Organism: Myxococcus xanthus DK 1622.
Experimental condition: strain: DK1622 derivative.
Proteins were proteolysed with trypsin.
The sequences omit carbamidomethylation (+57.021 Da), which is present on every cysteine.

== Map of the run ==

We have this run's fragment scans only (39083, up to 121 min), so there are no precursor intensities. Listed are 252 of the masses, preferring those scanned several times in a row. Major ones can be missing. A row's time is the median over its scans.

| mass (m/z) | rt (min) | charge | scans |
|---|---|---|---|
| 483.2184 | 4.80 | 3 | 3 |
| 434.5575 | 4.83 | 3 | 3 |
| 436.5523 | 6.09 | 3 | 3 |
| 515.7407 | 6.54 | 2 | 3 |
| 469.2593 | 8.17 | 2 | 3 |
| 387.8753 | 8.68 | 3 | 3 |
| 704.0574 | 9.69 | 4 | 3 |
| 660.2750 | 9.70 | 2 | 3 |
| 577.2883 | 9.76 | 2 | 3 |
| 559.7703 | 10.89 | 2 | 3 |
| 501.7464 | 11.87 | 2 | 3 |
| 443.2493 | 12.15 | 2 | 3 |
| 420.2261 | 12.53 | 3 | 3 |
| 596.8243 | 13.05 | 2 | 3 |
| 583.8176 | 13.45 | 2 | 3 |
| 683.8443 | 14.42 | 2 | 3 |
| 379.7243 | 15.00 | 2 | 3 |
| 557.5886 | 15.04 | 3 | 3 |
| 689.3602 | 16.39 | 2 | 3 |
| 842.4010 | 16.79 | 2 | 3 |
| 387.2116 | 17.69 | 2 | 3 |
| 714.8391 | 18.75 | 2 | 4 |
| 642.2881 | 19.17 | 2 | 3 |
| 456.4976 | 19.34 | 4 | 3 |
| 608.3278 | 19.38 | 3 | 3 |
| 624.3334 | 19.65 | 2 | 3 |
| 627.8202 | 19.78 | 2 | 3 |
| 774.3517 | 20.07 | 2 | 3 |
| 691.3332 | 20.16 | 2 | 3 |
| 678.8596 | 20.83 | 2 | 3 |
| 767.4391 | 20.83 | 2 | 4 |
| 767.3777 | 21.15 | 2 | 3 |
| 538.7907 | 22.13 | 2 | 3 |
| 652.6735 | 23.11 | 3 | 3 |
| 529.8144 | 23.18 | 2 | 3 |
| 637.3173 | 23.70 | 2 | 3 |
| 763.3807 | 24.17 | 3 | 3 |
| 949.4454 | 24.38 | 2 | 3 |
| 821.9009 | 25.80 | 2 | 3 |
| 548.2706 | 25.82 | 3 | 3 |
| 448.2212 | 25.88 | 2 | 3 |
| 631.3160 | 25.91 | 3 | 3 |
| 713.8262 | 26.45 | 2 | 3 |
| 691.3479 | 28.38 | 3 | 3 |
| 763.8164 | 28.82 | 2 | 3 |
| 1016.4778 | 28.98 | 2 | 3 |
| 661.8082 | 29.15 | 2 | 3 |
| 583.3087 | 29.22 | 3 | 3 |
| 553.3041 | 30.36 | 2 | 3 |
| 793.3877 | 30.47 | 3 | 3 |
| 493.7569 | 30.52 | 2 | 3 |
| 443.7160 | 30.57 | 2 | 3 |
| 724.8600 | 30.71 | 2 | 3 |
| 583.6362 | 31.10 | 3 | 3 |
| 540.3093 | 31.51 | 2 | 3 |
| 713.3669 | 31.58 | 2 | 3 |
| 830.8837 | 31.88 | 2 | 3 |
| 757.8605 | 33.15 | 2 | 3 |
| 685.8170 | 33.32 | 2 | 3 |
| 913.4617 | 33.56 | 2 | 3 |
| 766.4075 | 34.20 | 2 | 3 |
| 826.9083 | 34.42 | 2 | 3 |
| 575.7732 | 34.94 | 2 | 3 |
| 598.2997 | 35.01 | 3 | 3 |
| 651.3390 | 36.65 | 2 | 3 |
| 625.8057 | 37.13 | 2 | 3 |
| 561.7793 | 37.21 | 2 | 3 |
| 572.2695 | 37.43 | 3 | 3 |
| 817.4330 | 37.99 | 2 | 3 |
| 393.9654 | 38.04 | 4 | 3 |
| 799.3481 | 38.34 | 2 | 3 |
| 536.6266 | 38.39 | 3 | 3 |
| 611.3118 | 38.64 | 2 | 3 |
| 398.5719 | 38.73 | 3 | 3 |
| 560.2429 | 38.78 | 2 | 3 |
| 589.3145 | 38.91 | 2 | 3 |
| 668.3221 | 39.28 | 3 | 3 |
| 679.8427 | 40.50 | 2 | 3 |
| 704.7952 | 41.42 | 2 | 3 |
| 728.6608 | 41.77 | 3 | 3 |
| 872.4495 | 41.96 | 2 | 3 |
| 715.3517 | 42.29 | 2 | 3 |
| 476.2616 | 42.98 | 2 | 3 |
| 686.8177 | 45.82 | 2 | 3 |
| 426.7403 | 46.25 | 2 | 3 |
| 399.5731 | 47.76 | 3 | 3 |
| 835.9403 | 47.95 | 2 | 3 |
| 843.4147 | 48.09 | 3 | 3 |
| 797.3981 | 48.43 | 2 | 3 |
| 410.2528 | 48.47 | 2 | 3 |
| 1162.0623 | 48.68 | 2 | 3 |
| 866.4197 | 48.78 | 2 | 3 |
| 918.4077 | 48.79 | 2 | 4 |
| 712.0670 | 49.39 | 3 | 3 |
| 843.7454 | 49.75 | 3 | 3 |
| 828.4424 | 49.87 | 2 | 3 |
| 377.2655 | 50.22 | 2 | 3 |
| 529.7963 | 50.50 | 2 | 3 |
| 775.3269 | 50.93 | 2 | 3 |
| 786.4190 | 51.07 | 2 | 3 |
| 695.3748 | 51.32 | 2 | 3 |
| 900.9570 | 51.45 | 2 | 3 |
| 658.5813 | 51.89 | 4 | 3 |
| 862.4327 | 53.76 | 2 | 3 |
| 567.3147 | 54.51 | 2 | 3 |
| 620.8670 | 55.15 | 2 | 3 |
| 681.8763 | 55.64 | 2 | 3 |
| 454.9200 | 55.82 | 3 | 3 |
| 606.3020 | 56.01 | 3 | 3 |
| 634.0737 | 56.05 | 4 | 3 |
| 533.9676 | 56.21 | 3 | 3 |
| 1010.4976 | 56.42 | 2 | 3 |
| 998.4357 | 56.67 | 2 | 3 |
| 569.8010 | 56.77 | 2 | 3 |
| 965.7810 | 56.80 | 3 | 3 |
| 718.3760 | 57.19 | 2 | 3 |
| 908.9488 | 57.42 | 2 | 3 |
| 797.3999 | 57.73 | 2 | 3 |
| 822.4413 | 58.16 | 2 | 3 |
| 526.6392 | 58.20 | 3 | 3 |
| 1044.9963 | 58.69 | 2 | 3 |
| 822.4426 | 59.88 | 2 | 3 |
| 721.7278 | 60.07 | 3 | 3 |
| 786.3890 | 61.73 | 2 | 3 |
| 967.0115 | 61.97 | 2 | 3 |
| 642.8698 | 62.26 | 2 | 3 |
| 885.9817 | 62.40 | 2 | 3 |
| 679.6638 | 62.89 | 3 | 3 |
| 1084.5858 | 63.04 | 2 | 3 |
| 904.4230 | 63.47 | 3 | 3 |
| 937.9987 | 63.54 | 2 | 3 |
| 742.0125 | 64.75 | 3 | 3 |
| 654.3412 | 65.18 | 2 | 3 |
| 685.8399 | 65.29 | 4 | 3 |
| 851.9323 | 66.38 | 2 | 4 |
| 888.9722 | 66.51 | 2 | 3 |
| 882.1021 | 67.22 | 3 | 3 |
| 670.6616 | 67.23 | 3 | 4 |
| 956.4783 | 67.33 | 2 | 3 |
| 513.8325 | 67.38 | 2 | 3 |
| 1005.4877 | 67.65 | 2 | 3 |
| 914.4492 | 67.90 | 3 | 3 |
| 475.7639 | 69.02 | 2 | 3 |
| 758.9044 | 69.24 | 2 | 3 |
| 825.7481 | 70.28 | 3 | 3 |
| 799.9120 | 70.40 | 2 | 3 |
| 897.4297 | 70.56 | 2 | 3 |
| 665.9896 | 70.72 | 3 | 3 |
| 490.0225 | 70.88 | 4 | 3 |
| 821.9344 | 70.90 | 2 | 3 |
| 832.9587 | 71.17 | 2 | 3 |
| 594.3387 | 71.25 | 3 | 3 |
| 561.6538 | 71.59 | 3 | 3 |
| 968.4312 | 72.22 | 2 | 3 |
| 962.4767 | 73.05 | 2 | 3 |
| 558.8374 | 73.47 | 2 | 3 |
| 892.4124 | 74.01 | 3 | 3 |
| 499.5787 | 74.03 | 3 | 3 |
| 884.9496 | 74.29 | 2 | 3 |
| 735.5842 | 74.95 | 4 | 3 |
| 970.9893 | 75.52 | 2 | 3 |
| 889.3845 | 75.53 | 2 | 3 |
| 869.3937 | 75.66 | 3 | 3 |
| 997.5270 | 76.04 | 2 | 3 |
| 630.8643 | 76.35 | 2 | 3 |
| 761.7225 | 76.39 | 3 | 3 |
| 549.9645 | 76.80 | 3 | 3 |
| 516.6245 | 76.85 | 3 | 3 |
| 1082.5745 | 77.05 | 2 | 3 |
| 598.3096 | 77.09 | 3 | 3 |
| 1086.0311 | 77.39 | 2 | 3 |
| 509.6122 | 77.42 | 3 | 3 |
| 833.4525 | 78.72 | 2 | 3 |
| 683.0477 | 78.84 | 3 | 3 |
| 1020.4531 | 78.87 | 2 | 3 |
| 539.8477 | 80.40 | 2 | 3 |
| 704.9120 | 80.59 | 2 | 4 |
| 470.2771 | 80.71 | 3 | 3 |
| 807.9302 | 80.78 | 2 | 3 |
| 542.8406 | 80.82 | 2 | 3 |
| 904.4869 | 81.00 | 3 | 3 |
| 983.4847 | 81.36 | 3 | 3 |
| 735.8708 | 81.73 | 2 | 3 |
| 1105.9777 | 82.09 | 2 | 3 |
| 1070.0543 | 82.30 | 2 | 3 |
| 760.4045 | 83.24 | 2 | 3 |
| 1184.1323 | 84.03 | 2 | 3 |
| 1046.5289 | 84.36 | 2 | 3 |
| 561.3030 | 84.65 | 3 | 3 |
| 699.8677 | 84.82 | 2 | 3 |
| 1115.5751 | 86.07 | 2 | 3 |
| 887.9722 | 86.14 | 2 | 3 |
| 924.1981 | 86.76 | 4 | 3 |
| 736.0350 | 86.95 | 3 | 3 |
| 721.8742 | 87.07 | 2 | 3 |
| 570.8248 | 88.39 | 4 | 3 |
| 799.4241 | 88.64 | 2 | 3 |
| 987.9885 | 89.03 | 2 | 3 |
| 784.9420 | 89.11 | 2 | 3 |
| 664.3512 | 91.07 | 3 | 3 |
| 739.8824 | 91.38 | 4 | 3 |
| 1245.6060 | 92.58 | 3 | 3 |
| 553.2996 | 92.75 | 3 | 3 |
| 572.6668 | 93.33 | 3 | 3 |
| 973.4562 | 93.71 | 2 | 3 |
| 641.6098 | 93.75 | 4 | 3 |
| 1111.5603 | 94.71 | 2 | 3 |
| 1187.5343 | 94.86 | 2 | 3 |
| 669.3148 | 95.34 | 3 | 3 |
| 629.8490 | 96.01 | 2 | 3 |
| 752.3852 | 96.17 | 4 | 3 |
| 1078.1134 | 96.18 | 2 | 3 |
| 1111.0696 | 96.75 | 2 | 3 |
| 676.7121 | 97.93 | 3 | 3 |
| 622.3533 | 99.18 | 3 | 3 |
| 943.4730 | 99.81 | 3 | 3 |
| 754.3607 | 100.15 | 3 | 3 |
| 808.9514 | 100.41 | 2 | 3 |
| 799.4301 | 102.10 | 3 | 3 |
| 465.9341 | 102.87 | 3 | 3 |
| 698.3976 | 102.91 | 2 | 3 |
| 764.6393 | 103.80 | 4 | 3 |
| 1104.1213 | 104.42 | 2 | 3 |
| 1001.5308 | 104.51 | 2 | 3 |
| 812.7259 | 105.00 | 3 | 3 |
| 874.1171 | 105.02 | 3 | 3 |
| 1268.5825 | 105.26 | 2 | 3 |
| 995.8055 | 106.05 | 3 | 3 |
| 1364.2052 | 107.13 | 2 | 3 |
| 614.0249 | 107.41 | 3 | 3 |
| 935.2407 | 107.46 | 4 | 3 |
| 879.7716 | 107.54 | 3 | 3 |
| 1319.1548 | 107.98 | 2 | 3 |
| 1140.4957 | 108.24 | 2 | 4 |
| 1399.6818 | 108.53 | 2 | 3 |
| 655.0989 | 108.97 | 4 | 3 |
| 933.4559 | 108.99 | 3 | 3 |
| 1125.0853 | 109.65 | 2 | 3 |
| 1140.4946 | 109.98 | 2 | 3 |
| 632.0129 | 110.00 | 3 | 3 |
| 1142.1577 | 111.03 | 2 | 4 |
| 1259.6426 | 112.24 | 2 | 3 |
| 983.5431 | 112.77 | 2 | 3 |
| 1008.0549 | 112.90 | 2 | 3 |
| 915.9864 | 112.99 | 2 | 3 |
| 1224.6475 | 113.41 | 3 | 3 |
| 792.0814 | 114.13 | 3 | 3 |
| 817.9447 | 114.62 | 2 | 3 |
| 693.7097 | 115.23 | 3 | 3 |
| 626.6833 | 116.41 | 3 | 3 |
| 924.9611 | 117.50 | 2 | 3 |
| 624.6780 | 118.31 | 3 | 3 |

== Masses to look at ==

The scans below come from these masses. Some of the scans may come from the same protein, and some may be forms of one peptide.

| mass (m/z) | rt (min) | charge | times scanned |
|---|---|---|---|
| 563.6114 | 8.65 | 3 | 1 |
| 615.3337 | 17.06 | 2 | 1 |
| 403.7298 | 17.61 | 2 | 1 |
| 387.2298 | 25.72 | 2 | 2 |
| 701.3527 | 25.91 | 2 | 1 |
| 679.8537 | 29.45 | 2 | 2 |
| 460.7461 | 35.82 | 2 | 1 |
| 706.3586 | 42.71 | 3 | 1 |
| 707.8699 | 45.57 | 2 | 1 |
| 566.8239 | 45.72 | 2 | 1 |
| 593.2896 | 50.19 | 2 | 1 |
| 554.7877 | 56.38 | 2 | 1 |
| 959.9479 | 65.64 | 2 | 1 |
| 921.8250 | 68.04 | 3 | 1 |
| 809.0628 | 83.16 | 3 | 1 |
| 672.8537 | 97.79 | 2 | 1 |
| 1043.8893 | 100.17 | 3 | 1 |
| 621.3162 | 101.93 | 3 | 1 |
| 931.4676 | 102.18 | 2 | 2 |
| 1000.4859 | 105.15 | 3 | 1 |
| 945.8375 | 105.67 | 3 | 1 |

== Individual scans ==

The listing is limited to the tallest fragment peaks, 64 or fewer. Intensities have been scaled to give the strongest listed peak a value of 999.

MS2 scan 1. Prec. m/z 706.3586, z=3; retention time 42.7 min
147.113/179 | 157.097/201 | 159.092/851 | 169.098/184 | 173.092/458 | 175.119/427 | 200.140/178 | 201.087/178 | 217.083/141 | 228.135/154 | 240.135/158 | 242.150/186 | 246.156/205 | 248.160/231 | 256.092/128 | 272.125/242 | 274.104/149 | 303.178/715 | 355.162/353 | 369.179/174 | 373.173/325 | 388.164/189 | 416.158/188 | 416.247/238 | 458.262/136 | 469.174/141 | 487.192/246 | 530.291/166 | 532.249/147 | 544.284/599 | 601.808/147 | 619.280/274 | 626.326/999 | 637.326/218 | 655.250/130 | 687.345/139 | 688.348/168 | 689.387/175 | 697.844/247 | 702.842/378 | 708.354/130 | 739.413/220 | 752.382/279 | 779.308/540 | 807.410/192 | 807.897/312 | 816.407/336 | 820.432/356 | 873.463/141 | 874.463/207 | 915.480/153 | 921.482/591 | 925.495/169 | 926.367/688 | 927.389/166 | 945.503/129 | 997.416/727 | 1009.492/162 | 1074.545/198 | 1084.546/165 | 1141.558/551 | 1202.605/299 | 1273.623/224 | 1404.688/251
Candidate sequences:
- VGDTIQVMAGAEASEKNPATK: very strong, 99%
Peak labels:
702.842 y14²⁺
355.162 b4-H2O
816.407 y16²⁺
373.173 b4
807.897 y16-NH3²⁺
1202.605 y12
752.382 y15²⁺
1404.688 y14
272.125 b3
416.247 y4
248.160 y2
1273.623 y13
637.326 y13²⁺
874.463 y8
157.097 b2
1074.545 y10
807.410 y16-H2O²⁺
147.113 y1
530.291 y5
1009.492 y20²⁺
274.104 internal GDT
601.808 y12²⁺
945.503 y9
256.092 internal GDT-H2O

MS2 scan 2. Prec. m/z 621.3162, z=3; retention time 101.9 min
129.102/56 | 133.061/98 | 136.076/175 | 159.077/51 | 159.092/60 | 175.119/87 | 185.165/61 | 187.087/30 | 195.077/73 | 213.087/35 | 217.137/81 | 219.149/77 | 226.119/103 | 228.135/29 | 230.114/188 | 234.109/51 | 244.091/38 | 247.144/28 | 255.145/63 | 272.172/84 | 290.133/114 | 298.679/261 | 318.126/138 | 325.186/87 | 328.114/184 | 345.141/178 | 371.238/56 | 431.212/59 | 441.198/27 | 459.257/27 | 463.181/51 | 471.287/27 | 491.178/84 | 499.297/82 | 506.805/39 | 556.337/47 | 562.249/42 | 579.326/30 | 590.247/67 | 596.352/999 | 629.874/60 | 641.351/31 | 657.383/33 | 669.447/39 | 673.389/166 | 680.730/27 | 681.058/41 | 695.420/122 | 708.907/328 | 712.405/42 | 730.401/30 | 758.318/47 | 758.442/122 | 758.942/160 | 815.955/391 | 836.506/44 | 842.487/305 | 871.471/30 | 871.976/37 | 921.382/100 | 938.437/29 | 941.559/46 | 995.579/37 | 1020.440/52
Candidate sequences:
- MWLPDDYVFVPQVPR: very strong, 99%
Peak labels:
596.352 y5
842.487 y7
298.679 y5²⁺
328.114 internal PDD
136.076 Imm-Y
318.126 b2
695.420 y6
290.133 a2
226.119 internal PQ
921.382 b7
325.186 internal VPQ
175.119 y1
272.172 y2
491.178 internal PDDY
499.297 y4
219.149 internal VF-CO
590.247 internal PDDYV
255.145 y2-NH3
159.092 Imm-W
431.212 b3
371.238 y3
1020.440 b8
758.318 b6
941.559 y8
213.087 internal PD
579.326 y5-NH3
228.135 internal QV
247.144 internal VF
471.287 y8²⁺
441.198 internal LPDD

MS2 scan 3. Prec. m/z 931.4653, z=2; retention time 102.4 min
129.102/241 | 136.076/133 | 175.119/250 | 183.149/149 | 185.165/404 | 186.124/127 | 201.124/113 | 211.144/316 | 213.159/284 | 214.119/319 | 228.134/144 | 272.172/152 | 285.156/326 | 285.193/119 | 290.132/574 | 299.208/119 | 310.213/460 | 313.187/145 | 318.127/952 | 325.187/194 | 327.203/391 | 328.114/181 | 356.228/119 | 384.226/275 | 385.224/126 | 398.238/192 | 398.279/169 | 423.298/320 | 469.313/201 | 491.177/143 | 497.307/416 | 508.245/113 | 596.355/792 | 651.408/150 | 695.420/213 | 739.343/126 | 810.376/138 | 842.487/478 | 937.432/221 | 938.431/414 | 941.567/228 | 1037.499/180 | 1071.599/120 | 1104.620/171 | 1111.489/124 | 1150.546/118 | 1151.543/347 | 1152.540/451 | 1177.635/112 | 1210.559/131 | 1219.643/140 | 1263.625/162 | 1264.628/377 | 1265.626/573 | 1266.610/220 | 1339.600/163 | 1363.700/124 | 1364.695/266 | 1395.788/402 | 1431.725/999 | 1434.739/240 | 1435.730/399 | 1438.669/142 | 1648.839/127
Same neutral mass as scan 2, at another charge. The peaks in common include scan 2's b2, y1, y2, y5, y6 and y7.
Candidate sequences:
- MWLPDDYVFVPQVPR: very strong, 99%
Peak labels:
1431.725 y12
318.127 b2
596.355 y5
290.132 a2
842.487 y7
175.119 y1
695.420 y6
325.187 internal VPQ
328.114 internal PDD
1104.620 y9
272.172 y2
491.177 internal PDDY
1219.643 y10
136.076 Imm-Y

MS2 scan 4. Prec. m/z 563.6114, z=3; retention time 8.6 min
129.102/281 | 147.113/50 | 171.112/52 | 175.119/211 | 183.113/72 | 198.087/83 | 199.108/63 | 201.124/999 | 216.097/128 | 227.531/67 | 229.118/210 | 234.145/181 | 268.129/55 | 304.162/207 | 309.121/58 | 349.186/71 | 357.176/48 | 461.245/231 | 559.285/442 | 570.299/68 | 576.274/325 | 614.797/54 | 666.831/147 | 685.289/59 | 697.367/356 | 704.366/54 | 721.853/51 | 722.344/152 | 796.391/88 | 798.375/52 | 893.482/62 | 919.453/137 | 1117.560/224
Candidate sequences:
- DLQSQPTSQKDAQSR: very strong, 99%
Peak labels:
201.124 a2
559.285 y10²⁺
576.274 y5
461.245 y4
1117.560 y10
175.119 y1
229.118 b2
722.344 y13-NH3²⁺
666.831 y12²⁺
919.453 y8
216.097 internal QS
198.087 internal QS-H2O
199.108 internal PT
614.797 b11²⁺
704.366 y6
171.112 internal PT-CO
721.853 y13-H2O²⁺
357.176 b3

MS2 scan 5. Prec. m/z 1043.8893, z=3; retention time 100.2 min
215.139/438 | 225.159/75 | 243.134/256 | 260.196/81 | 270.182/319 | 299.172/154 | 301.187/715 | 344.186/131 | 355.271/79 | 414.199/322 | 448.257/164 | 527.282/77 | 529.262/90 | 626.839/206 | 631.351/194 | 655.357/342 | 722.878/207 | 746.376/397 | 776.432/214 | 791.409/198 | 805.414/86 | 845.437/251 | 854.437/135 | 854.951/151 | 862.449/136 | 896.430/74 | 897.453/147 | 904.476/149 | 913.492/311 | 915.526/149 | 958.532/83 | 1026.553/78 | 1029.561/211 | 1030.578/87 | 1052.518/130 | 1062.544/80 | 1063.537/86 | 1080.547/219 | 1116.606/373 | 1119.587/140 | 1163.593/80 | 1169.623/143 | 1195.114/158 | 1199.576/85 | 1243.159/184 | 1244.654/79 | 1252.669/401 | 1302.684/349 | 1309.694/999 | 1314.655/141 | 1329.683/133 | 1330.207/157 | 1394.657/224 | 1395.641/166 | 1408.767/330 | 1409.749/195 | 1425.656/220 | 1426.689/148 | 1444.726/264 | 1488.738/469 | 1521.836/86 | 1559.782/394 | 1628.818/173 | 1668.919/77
Candidate sequences:
- TLEQGLVYDKWQFLVGPELHSQIGMLK: very strong, 99%
Peak labels:
1309.694 y12
215.139 b2
1252.669 y11
655.357 y12²⁺
1408.767 y13
270.182 internal GLV
913.492 y8
1444.726 b12-NH3
776.432 y7
626.839 y11²⁺
448.257 y4
1195.114 y20²⁺
904.476 b8
344.186 b3
529.262 b5
1521.836 y14
260.196 y2
1244.654 y21²⁺
1668.919 y15
Apparently also in the isolation window: AINDLAGEWSALVDQSQLR (2+), giving b3 299.172, b4 414.199, b5 527.282, y5 631.351, y6 746.376, y8 958.532, y9 1029.561, y10 1116.606, y11 1302.684, y13 1488.738, y14 1559.782

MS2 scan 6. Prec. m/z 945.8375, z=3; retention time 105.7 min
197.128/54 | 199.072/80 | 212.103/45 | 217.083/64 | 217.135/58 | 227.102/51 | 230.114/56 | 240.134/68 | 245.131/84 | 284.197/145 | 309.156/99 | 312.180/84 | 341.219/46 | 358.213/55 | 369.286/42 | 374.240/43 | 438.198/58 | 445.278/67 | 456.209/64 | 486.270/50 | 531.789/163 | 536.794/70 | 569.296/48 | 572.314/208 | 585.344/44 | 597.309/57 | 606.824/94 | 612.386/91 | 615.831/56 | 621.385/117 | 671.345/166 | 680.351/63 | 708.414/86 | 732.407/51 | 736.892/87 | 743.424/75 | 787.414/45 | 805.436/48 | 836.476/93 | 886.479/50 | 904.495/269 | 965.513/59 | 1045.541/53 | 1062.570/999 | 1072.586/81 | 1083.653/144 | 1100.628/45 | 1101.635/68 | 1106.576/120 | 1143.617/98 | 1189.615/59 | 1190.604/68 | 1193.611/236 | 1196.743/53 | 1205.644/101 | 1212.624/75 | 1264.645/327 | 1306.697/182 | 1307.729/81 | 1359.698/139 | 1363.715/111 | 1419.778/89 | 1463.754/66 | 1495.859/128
Candidate sequences:
- VPLFQFTAPAASELVAMPEQSPLVHR: strong, 90%
- PVLFQFTAPAASELVAMPEQSPLVHR: very weak, 10%
Peak labels, taking the likeliest candidate:
1062.570 y9
1264.645 y11
904.495 b8
1193.611 y10
531.789 y9²⁺
1359.698 b13
621.385 y5
1363.715 y12
1143.617 b11
836.476 y7
708.414 y6
312.180 y2
1072.586 b10
199.072 internal SE-H2O
240.134 internal APA
217.083 internal SE
456.209 internal PAASE
965.513 y8
597.309 y10²⁺
230.114 internal AAS
358.213 internal PLF
197.128 b2
1045.541 y9-NH3
227.102 internal PE
732.407 b6
886.479 b8-H2O
486.270 internal PLFQ
569.296 internal PAASEL
212.103 internal AAS-H2O
585.344 b5
Apparently also in the isolation window: IGLIGGGQIGGNLALLAVQK (2+), giving b3 284.197, y3 374.240, y4 445.278, y11 1083.653, y12 1196.743, y16 1495.859

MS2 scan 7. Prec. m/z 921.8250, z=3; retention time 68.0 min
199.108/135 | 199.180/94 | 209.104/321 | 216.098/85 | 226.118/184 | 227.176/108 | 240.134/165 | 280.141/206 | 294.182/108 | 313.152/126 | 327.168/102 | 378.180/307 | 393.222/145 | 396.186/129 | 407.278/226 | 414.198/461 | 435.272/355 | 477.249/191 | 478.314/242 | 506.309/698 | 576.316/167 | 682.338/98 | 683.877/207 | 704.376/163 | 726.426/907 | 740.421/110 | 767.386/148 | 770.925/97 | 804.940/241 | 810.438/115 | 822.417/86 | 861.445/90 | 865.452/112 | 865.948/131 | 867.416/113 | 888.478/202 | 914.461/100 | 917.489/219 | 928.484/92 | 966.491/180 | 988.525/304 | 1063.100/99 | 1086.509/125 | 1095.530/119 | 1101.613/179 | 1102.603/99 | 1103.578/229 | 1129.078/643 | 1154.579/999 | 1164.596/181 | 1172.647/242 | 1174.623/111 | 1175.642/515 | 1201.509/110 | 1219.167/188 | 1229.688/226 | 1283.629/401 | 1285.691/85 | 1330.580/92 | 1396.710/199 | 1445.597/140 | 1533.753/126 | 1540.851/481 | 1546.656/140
Candidate sequences:
- TPQSPEGGIVEKPGTIALANVQVVCAK: very strong, 99%
Peak labels:
1175.642 y23²⁺
1540.851 y15
414.198 b4
378.180 y3
988.525 y9
1172.647 y11
917.489 y8
888.478 b18²⁺
477.249 y4
1219.167 y24²⁺
966.491 b10
1101.613 y10
576.316 y5
704.376 y6
199.108 b2
396.186 b4-H2O
313.152 internal PQS
1095.530 b11
867.416 b9
327.168 b3
770.925 y15²⁺
Apparently also in the isolation window: LALTDEDGDGTYEAVFK (2+), giving y2 294.182, y8 914.461, y10 1086.509, y12 1330.580, y13 1445.597, y14 1546.656

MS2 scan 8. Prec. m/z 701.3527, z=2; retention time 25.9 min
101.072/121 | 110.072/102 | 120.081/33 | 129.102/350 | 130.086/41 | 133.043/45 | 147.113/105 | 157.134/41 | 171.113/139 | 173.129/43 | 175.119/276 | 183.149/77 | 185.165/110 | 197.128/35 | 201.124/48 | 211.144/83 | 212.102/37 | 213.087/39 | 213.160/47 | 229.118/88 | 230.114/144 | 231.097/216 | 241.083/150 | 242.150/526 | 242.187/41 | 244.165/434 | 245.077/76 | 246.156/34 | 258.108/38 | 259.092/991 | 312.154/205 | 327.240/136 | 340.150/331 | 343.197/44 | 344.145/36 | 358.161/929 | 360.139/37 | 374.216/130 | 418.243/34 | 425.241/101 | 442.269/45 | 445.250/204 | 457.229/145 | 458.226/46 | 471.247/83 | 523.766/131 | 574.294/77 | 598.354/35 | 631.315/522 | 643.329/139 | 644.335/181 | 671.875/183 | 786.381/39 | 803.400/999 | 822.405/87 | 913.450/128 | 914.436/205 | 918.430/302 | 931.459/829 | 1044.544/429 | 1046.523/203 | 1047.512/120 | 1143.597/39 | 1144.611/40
Candidate sequences:
- EEVIQTAGEAGAAR: very strong, 99%
Peak labels:
803.400 y9
259.092 b2
358.161 b3
931.459 y10
242.150 internal IQ
631.315 y7
1044.544 y11
340.150 b3-H2O
175.119 y1
231.097 a2
914.436 y10-NH3
445.250 y5
241.083 b2-H2O
457.229 y10-H2O²⁺
230.114 internal QT
374.216 y4
913.450 y10-H2O
101.072 Imm-Q
185.165 internal VI-CO
229.118 internal EV
471.247 b4
574.294 y6
201.124 internal EV-CO
213.160 internal VI
442.269 internal VIQT
343.197 internal IQT
786.381 y9-NH3
258.108 internal AGE
212.102 internal QT-H2O
246.156 y2

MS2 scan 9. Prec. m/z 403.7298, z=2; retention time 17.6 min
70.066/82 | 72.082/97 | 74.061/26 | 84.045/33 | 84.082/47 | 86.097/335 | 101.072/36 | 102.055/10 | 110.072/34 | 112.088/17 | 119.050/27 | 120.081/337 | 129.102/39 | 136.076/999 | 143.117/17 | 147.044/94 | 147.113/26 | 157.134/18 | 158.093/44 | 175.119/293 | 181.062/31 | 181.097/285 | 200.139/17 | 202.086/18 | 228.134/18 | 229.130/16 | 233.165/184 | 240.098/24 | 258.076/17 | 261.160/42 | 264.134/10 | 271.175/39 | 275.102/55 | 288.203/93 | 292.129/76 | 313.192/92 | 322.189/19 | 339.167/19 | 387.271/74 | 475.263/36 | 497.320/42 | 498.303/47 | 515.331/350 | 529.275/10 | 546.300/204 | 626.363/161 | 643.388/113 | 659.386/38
Candidate sequences:
- FLAATGAR: weak, 60%
- FLAQTAR: very weak, 10%
Peak labels, taking the likeliest candidate:
120.081 Imm-F
86.097 Imm-L/I
175.119 y1
546.300 y6
233.165 a2
158.093 y1-NH3
261.160 b2
659.386 y7
475.263 y5
74.061 Imm-T
112.088 Imm-R-NH3
229.130 y2-NH3
529.275 y6-NH3

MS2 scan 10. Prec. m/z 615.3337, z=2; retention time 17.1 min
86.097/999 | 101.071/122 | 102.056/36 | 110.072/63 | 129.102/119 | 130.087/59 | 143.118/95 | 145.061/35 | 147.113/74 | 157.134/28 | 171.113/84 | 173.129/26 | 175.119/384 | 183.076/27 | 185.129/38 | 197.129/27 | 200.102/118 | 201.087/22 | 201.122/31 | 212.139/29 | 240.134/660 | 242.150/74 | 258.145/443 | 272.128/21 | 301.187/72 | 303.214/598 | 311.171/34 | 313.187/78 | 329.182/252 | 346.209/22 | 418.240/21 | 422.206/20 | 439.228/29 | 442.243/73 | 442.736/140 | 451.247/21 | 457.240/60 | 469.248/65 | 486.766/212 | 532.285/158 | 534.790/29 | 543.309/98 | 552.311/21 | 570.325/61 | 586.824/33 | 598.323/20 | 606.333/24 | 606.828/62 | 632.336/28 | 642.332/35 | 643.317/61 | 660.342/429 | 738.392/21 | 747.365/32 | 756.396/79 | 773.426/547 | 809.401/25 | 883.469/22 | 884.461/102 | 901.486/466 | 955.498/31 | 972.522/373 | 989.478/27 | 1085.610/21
Candidate sequences:
- GSLAQLQNDKR: very strong, 99%
Peak labels:
86.097 Imm-L/I
240.134 b3-H2O
303.214 y2
773.426 y6
901.486 y7
258.145 b3
660.342 y5
175.119 y1
972.522 y8
329.182 b4
486.766 y8²⁺
532.285 y4
442.736 y7-NH3²⁺
101.071 Imm-Q
200.102 internal AQ
884.461 y7-NH3
543.309 y9²⁺
756.396 y6-NH3
313.187 internal LAQ
242.150 internal QL
442.243 y7-H2O²⁺
301.187 a4
643.317 y5-NH3
570.325 b6
457.240 b5
185.129 internal LA
145.061 b2
642.332 y5-H2O
311.171 b4-H2O
586.824 y10²⁺
201.122 internal SL
955.498 y8-NH3
534.790 y9-NH3²⁺
439.228 b5-H2O
157.134 internal LA-CO
173.129 internal SL-CO
606.333 precursor-H2O²⁺
883.469 y7-H2O
1085.610 y9
418.240 y3
451.247 y7²⁺
552.311 b6-H2O

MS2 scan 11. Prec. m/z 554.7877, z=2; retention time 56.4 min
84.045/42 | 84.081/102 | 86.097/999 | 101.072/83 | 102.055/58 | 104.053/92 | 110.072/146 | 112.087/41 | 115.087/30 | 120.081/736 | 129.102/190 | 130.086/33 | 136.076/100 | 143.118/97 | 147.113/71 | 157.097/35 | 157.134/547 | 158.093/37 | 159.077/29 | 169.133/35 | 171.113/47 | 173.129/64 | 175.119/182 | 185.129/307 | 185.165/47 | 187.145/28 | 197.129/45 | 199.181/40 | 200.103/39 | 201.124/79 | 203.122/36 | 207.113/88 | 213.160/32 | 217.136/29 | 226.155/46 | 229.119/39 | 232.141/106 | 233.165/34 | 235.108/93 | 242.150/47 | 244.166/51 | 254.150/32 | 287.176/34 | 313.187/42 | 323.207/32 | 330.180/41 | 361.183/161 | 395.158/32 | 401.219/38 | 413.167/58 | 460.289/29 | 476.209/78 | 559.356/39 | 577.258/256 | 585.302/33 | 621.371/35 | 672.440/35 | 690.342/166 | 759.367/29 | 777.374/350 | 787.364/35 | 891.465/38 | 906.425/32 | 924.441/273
Candidate sequences:
- ALFSLTDEGR: very strong, 99%
Peak labels:
86.097 Imm-L/I
120.081 Imm-F
157.134 a2
777.374 y7
185.129 b2
924.441 y8
577.258 y5
175.119 y1
690.342 y6
361.183 y3
232.141 y2
235.108 internal FS
207.113 internal FS-CO
201.124 internal SL
476.209 y4
173.129 internal SL-CO
102.055 Imm-E
84.045 Imm-E-H2O
112.087 Imm-R-NH3
401.219 b4-H2O
158.093 y1-NH3
906.425 y8-H2O
759.367 y7-H2O

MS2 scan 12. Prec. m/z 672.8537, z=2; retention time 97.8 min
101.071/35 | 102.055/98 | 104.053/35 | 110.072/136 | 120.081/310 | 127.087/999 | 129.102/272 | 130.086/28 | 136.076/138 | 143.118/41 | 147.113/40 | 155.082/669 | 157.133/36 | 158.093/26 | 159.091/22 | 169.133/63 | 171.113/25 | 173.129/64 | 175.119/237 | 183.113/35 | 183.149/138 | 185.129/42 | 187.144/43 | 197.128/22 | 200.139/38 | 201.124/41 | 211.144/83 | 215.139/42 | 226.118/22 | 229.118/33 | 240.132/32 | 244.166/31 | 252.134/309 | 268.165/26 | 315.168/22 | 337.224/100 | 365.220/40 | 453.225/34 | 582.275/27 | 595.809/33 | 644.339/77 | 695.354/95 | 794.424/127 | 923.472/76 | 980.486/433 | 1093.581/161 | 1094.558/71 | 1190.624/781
Candidate sequences:
- GPPLGEVLEFMR: very strong, 99%
Peak labels:
127.087 a2
1190.624 y10
155.082 b2
980.486 y8
120.081 Imm-F
252.134 b3
175.119 y1
1093.581 y9
183.149 internal PL-CO
794.424 y6
337.224 a4
102.055 Imm-E
695.354 y5
211.144 internal PL
644.339 y11²⁺
923.472 y7
201.124 internal EV-CO
143.118 internal LG-CO
365.220 b4
104.053 Imm-M
453.225 y3
229.118 internal EV
595.809 y10²⁺
582.275 y4
158.093 y1-NH3
268.165 internal PLG
171.113 internal LG

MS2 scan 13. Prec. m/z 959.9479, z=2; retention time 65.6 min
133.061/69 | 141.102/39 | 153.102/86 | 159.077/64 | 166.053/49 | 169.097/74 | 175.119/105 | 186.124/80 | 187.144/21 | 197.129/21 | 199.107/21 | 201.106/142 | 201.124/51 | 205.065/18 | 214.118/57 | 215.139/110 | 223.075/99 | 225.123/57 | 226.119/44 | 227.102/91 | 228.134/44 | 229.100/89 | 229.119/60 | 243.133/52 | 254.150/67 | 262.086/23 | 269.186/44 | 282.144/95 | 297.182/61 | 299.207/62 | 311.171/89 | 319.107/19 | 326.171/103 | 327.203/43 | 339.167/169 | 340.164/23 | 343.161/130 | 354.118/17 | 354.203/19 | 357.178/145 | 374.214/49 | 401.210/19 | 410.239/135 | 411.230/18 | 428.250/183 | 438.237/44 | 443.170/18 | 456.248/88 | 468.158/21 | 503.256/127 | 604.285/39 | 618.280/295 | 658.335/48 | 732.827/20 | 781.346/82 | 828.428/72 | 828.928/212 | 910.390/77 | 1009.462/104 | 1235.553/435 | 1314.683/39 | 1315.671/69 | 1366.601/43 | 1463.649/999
Candidate sequences:
- ELGGVPMPEVEYDEAGAR: very strong, 99%
Peak labels:
1463.649 y13
1235.553 y11
618.280 y6
428.250 a5
339.167 b4-H2O
357.178 b4
201.106 internal PM-CO
503.256 y5
215.139 a2
175.119 y1
1009.462 y9
326.171 internal PEV
282.144 b3-H2O
227.102 internal PE
311.171 internal GGVP
229.100 internal PM
456.248 b5
781.346 y7
910.390 y8
254.150 internal GVP
229.119 internal EV
214.118 internal GGV
225.123 b2-H2O
243.133 b2
201.124 internal EV-CO
374.214 y4
228.134 internal LGG
438.237 b5-H2O
327.203 internal LGGV
1366.601 y12
197.129 internal VP
199.107 internal PE-CO

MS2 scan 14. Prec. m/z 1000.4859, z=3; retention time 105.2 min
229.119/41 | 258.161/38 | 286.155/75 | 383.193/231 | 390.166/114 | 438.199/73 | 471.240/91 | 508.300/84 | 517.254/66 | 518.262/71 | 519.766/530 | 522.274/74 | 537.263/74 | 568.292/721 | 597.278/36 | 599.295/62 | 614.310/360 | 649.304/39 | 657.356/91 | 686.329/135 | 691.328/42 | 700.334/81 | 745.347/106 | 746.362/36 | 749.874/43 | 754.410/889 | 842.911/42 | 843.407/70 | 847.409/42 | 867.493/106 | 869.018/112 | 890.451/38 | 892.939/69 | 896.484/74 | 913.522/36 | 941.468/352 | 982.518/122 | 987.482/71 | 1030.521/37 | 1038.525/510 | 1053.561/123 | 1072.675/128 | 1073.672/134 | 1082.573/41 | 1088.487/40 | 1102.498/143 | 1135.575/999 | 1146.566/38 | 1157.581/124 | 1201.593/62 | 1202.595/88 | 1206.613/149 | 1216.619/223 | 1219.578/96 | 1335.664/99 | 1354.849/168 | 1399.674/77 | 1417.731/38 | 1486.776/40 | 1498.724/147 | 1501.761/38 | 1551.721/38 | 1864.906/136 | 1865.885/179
Candidate sequences:
- MKPYEPTWWQFGLEAPPPVMPPMGGR: very strong, 99%
Peak labels:
1135.575 y11
568.292 y11²⁺
519.766 y10²⁺
1038.525 y10
614.310 y6
941.468 y9
1206.613 y12
1864.906 b15
390.166 internal PYE
745.347 y7
1335.664 y13
1219.578 b9
471.240 y9²⁺
522.274 internal PPPVM
518.262 internal KPYE
517.254 y5
847.409 b7
649.304 b5
1551.721 b12
597.278 y6-NH3
746.362 b6

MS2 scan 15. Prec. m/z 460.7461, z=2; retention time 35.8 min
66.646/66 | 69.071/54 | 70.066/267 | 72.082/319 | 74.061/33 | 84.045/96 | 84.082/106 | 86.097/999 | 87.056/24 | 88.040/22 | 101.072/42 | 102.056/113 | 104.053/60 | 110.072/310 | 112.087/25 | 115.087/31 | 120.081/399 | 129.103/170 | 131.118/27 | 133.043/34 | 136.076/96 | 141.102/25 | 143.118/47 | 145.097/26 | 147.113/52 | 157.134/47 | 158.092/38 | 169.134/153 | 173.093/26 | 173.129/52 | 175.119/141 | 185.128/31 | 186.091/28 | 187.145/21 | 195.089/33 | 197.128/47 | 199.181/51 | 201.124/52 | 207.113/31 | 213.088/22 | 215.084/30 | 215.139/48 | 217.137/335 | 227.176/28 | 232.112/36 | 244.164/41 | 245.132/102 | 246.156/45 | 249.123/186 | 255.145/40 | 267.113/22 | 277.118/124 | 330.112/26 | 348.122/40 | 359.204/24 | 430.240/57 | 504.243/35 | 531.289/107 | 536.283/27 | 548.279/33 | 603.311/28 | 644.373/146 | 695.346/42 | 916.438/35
Candidate sequences:
- FELTASPR: very strong, 99%
Peak labels:
86.097 Imm-L/I
120.081 Imm-F
70.066 Imm-P
249.123 a2
644.373 y6
175.119 y1
277.118 b2
102.056 Imm-E
531.289 y5
84.045 Imm-E-H2O
430.240 y4
215.139 internal LT
197.128 internal LT-H2O
255.145 y2-NH3
158.092 y1-NH3
74.061 Imm-T
207.113 y4-NH3²⁺
173.093 internal TA
145.097 internal TA-CO
112.087 Imm-R-NH3
359.204 y3
187.145 internal LT-CO

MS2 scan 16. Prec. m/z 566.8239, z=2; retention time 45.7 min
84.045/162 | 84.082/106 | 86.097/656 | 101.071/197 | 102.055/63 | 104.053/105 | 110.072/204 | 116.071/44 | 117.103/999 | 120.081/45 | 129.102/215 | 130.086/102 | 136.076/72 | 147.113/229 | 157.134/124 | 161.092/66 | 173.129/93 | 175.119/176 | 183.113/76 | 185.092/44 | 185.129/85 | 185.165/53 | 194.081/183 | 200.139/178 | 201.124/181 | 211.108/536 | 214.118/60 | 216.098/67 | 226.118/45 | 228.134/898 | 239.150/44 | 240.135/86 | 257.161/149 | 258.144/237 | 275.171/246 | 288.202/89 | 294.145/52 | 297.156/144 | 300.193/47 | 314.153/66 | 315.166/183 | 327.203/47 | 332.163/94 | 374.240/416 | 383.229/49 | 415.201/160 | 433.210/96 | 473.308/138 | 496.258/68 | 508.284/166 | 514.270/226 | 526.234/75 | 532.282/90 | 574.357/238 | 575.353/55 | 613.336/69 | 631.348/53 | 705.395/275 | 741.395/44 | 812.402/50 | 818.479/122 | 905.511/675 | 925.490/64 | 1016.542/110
Candidate sequences:
- VQSLMTVVQK: very strong, 99%
Peak labels:
228.134 b2
905.511 y8
86.097 Imm-L/I
211.108 b2-NH3
374.240 y3
705.395 y6
275.171 y2
574.357 y5
258.144 y2-NH3
147.113 y1
129.102 y1-H2O
101.071 Imm-Q
315.166 b3
201.124 internal SL
200.139 a2
508.284 y9-H2O²⁺
84.045 Imm-Q-NH3
257.161 y2-H2O
297.156 b3-H2O
473.308 y4
818.479 y7
1016.542 y9-NH3
84.082 Imm-K-NH3
104.053 Imm-M
130.086 y1-NH3
433.210 internal SLMT
332.163 internal SLM
173.129 internal SL-CO
183.113 internal SL-H2O
216.098 internal QS
314.153 internal SLM-H2O
327.203 internal VVQ
300.193 internal TVV
741.395 b7-H2O

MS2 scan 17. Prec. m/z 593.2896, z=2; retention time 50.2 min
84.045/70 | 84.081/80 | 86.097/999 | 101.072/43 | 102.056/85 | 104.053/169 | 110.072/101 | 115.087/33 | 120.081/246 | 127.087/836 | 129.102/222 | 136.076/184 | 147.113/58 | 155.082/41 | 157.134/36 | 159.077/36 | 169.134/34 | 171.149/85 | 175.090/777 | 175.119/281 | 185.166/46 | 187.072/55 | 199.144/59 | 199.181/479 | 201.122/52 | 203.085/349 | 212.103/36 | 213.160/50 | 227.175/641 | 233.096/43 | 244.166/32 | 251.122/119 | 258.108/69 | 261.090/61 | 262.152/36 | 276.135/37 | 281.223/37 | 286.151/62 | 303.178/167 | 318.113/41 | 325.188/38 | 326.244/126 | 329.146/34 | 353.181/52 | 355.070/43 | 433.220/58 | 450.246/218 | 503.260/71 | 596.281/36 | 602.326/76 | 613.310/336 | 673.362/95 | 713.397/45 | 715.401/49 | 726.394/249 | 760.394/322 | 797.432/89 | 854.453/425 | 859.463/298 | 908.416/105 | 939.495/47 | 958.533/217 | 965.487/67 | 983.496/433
Candidate sequences:
- AMEGALYFQR: very strong, 99%
Peak labels:
86.097 Imm-L/I
175.090 a2
983.496 y8
854.453 y7
203.085 b2
613.310 y4
175.119 y1
726.394 y5
120.081 Imm-F
450.246 y3
136.076 Imm-Y
104.053 Imm-M
303.178 y2
797.432 y6
102.056 Imm-E
84.045 Imm-E-H2O
258.108 internal EGA
965.487 y8-H2O
286.151 y2-NH3
261.090 internal ME
433.220 y3-NH3
187.072 internal EG
101.072 Imm-Q
233.096 internal ME-CO
318.113 internal MEG
276.135 internal FQ
159.077 internal EG-CO
596.281 y4-NH3
Apparently also in the isolation window: ILVVSAVAEQR (2+), giving b2 227.175, b3 326.244, y4 503.260, y5 602.326, y6 673.362, y7 760.394, y8 859.463, y9 958.533

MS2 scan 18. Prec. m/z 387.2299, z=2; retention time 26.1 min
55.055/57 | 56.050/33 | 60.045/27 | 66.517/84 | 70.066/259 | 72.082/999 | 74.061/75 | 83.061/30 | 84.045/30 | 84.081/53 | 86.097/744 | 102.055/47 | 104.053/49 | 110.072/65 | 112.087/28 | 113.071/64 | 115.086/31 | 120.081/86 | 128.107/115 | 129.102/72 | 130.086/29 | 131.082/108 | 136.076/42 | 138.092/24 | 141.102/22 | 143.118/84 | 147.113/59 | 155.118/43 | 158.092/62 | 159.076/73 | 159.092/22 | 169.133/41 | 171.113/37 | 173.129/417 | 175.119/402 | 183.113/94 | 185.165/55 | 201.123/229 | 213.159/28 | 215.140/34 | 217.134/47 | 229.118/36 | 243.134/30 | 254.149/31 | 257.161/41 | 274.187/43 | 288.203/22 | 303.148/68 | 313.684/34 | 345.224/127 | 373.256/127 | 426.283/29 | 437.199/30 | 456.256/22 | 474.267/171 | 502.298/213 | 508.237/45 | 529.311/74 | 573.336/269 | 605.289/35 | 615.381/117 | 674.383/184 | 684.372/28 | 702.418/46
Candidate sequences:
- VTVEGLR: very strong, 99%
Peak labels:
72.082 Imm-V
86.097 Imm-L/I
173.129 a2
175.119 y1
573.336 y5
201.123 b2
674.383 y6
474.267 y4
345.224 y3
183.113 b2-H2O
143.118 internal GL-CO
74.061 Imm-T
158.092 y1-NH3
102.055 Imm-E
171.113 internal GL
229.118 internal VE
84.045 Imm-E-H2O
112.087 Imm-R-NH3
456.256 y4-H2O
288.203 y2

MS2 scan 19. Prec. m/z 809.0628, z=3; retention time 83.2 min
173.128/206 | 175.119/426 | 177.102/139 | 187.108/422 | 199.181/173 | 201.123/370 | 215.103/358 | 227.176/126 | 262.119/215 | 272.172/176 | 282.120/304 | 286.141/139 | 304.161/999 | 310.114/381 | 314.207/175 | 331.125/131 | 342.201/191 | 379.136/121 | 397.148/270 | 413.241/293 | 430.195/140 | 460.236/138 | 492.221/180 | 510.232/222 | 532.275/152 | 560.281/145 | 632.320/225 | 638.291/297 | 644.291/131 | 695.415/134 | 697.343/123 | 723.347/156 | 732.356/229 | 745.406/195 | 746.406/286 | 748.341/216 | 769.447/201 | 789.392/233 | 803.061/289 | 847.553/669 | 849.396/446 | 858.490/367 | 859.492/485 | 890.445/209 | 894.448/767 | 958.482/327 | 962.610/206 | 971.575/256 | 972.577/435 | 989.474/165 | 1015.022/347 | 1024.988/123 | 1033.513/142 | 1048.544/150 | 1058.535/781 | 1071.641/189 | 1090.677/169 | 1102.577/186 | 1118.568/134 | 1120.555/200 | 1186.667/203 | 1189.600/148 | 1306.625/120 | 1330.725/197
Candidate sequences: no confident match
Some peaks fit a peptide that may have been co-isolated: DVAGSDVIIITAGMPR (2+), giving y1 175.119, b2 215.103, y2 272.172, b3 286.141, b5 430.195, y4 460.236, y6 632.320, b7 644.291, y7 745.406, y8 858.490, y9 971.575

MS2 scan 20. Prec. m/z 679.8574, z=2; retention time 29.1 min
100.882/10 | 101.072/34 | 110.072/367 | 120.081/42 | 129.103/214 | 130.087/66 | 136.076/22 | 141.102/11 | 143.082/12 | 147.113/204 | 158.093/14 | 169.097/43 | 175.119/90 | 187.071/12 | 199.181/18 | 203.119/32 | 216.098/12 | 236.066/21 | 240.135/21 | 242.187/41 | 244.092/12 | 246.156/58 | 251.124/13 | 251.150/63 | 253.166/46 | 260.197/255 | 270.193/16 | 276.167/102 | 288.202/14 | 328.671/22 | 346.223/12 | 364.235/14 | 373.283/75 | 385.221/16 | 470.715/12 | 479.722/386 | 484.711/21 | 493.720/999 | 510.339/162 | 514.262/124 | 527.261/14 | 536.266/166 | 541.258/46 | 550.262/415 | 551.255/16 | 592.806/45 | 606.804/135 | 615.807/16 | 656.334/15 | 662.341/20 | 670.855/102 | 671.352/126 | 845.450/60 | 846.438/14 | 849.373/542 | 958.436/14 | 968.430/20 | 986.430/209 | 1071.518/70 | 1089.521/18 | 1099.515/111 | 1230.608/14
Candidate sequences:
- LREDYGDHLLK: very strong, 99%
Peak labels:
493.720 b8²⁺
849.373 b7
550.262 b9²⁺
110.072 Imm-H
260.197 y2
129.103 y1-H2O
986.430 b8
147.113 y1
510.339 y4
606.804 b10²⁺
671.352 precursor-H2O²⁺+i
514.262 b4
1099.515 b9
670.855 precursor-H2O²⁺
373.283 y3
1071.518 y9-H2O
130.087 y1-NH3
251.150 internal HL
845.450 y7
541.258 b9-H2O²⁺
253.166 b2-NH3
242.187 y2-H2O
136.076 Imm-Y
484.711 b8-H2O²⁺
968.430 b8-H2O
1089.521 y9
270.193 b2
958.436 a8
364.235 internal HLL

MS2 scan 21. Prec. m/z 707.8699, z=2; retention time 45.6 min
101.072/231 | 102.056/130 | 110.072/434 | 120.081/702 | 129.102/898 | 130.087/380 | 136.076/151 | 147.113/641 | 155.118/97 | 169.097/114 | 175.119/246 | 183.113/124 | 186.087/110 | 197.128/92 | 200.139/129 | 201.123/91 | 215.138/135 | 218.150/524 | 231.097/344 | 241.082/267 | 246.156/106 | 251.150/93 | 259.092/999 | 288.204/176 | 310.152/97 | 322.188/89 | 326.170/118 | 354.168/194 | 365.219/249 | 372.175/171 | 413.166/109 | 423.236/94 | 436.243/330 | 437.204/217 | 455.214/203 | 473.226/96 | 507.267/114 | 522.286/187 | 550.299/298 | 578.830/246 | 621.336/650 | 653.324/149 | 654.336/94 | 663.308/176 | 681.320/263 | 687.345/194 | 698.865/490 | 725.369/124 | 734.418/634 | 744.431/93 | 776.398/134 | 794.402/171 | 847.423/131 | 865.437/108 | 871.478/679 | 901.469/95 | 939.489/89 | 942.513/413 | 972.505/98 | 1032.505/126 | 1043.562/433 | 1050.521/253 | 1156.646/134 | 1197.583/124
Candidate sequences:
- EELTAHLAGQFAK: very strong, 99%
Peak labels:
259.092 b2
129.102 y1-H2O
120.081 Imm-F
871.478 y8
621.336 y6
147.113 y1
734.418 y7
218.150 y2
698.865 precursor-H2O²⁺
110.072 Imm-H
1043.562 y10
942.513 y9
130.087 y1-NH3
231.097 a2
436.243 y8²⁺
550.299 y5
241.082 b2-H2O
681.320 b6
1050.521 b10
365.219 y3
578.830 y11²⁺
101.072 Imm-Q
455.214 b4-H2O
354.168 b3-H2O
522.286 y10²⁺
663.308 b6-H2O
794.402 b7
372.175 b3
653.324 a6
215.138 internal LT
1156.646 y11
776.398 b7-H2O
847.423 b8-H2O
102.056 a1
200.139 y2-H2O
1032.505 b10-H2O
1197.583 b11
186.087 internal GQ
865.437 b8
310.152 internal TAH
473.226 b4
423.236 internal LTAH
251.150 internal HL
197.128 internal LT-H2O
201.123 y2-NH3
322.188 internal AHL

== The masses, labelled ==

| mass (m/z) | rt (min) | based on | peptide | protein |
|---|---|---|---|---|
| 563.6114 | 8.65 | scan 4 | DLQSQPTSQKDAQSR | TPR domain protein (Q1D602) |
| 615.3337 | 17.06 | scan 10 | GSLAQLQNDKR | TPR domain protein (Q1D602) |
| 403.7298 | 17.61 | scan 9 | FLAATGAR (uncertain) | rsmA, if the peptide is right |
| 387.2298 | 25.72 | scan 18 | VTVEGLR | rplX |
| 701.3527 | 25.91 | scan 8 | EEVIQTAGEAGAAR | Aspartate ammonia-lyase (Q1D6X6) |
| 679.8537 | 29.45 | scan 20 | LREDYGDHLLK | alkK |
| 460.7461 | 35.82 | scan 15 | FELTASPR | Aspartate ammonia-lyase (Q1D6X6) |
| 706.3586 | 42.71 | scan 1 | VGDTIQVMAGAEASEKNPATK | rplX |
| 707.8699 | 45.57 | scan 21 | EELTAHLAGQFAK | alkK |
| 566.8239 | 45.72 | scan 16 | VQSLMTVVQK | TPR domain protein (Q1D602) |
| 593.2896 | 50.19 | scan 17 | AMEGALYFQR | TPR domain protein (Q1D602) |
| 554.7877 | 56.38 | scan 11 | ALFSLTDEGR | Transcriptional regulator, MarR family (Q1CY10) |
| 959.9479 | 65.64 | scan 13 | ELGGVPMPEVEYDEAGAR | Transcriptional regulator, MarR family (Q1CY10) |
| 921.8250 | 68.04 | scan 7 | TPQSPEGGIVEKPGTIALANVQVVCAK | rplX |
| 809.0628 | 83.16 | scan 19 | unlabelled | - |
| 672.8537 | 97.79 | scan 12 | GPPLGEVLEFMR | Transcriptional regulator, MarR family (Q1CY10) |
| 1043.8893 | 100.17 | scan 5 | TLEQGLVYDKWQFLVGPELHSQIGMLK | TPR domain protein (Q1D602) |
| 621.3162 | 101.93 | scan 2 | MWLPDDYVFVPQVPR | alkK |
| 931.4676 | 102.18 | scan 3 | MWLPDDYVFVPQVPR | alkK |
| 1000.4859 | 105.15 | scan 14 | MKPYEPTWWQFGLEAPPPVMPPMGGR | TPR domain protein (Q1D602) |
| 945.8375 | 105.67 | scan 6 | VPLFQFTAPAASELVAMPEQSPLVHR | Aspartate ammonia-lyase (Q1D6X6) |

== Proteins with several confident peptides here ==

- Scans 1, 7 and 18: 3 peptides of Large ribosomal subunit protein uL24 (rplX, Q1D764). These scans cover residues 6-26, 40-46 and 55-81 of its 111 residues.
- Scans 2, 3, 20 and 21: 3 peptides of Medium-chain fatty acid--CoA ligase (alkK, Q1CYM5). These scans cover residues 491-518 and 529-539 of its 547 residues.
- Scans 4, 5, 10, 14, 16 and 17: 6 peptides of TPR domain protein (MXAN_3736, Q1D602). These scans cover residues 51-75, 82-108, 133-142, 201-211 and 214-239 of its 247 residues.
- Scans 6, 8 and 15: 3 peptides of Aspartate ammonia-lyase (MXAN_3400, Q1D6X6). These scans cover residues 284-297, 331-356 and 483-490 of its 510 residues.
- Scans 11, 12 and 13: 3 peptides of Transcriptional regulator, MarR family (MXAN_6592, Q1CY10). These scans cover residues 26-37, 117-126 and 165-182 of its 187 residues.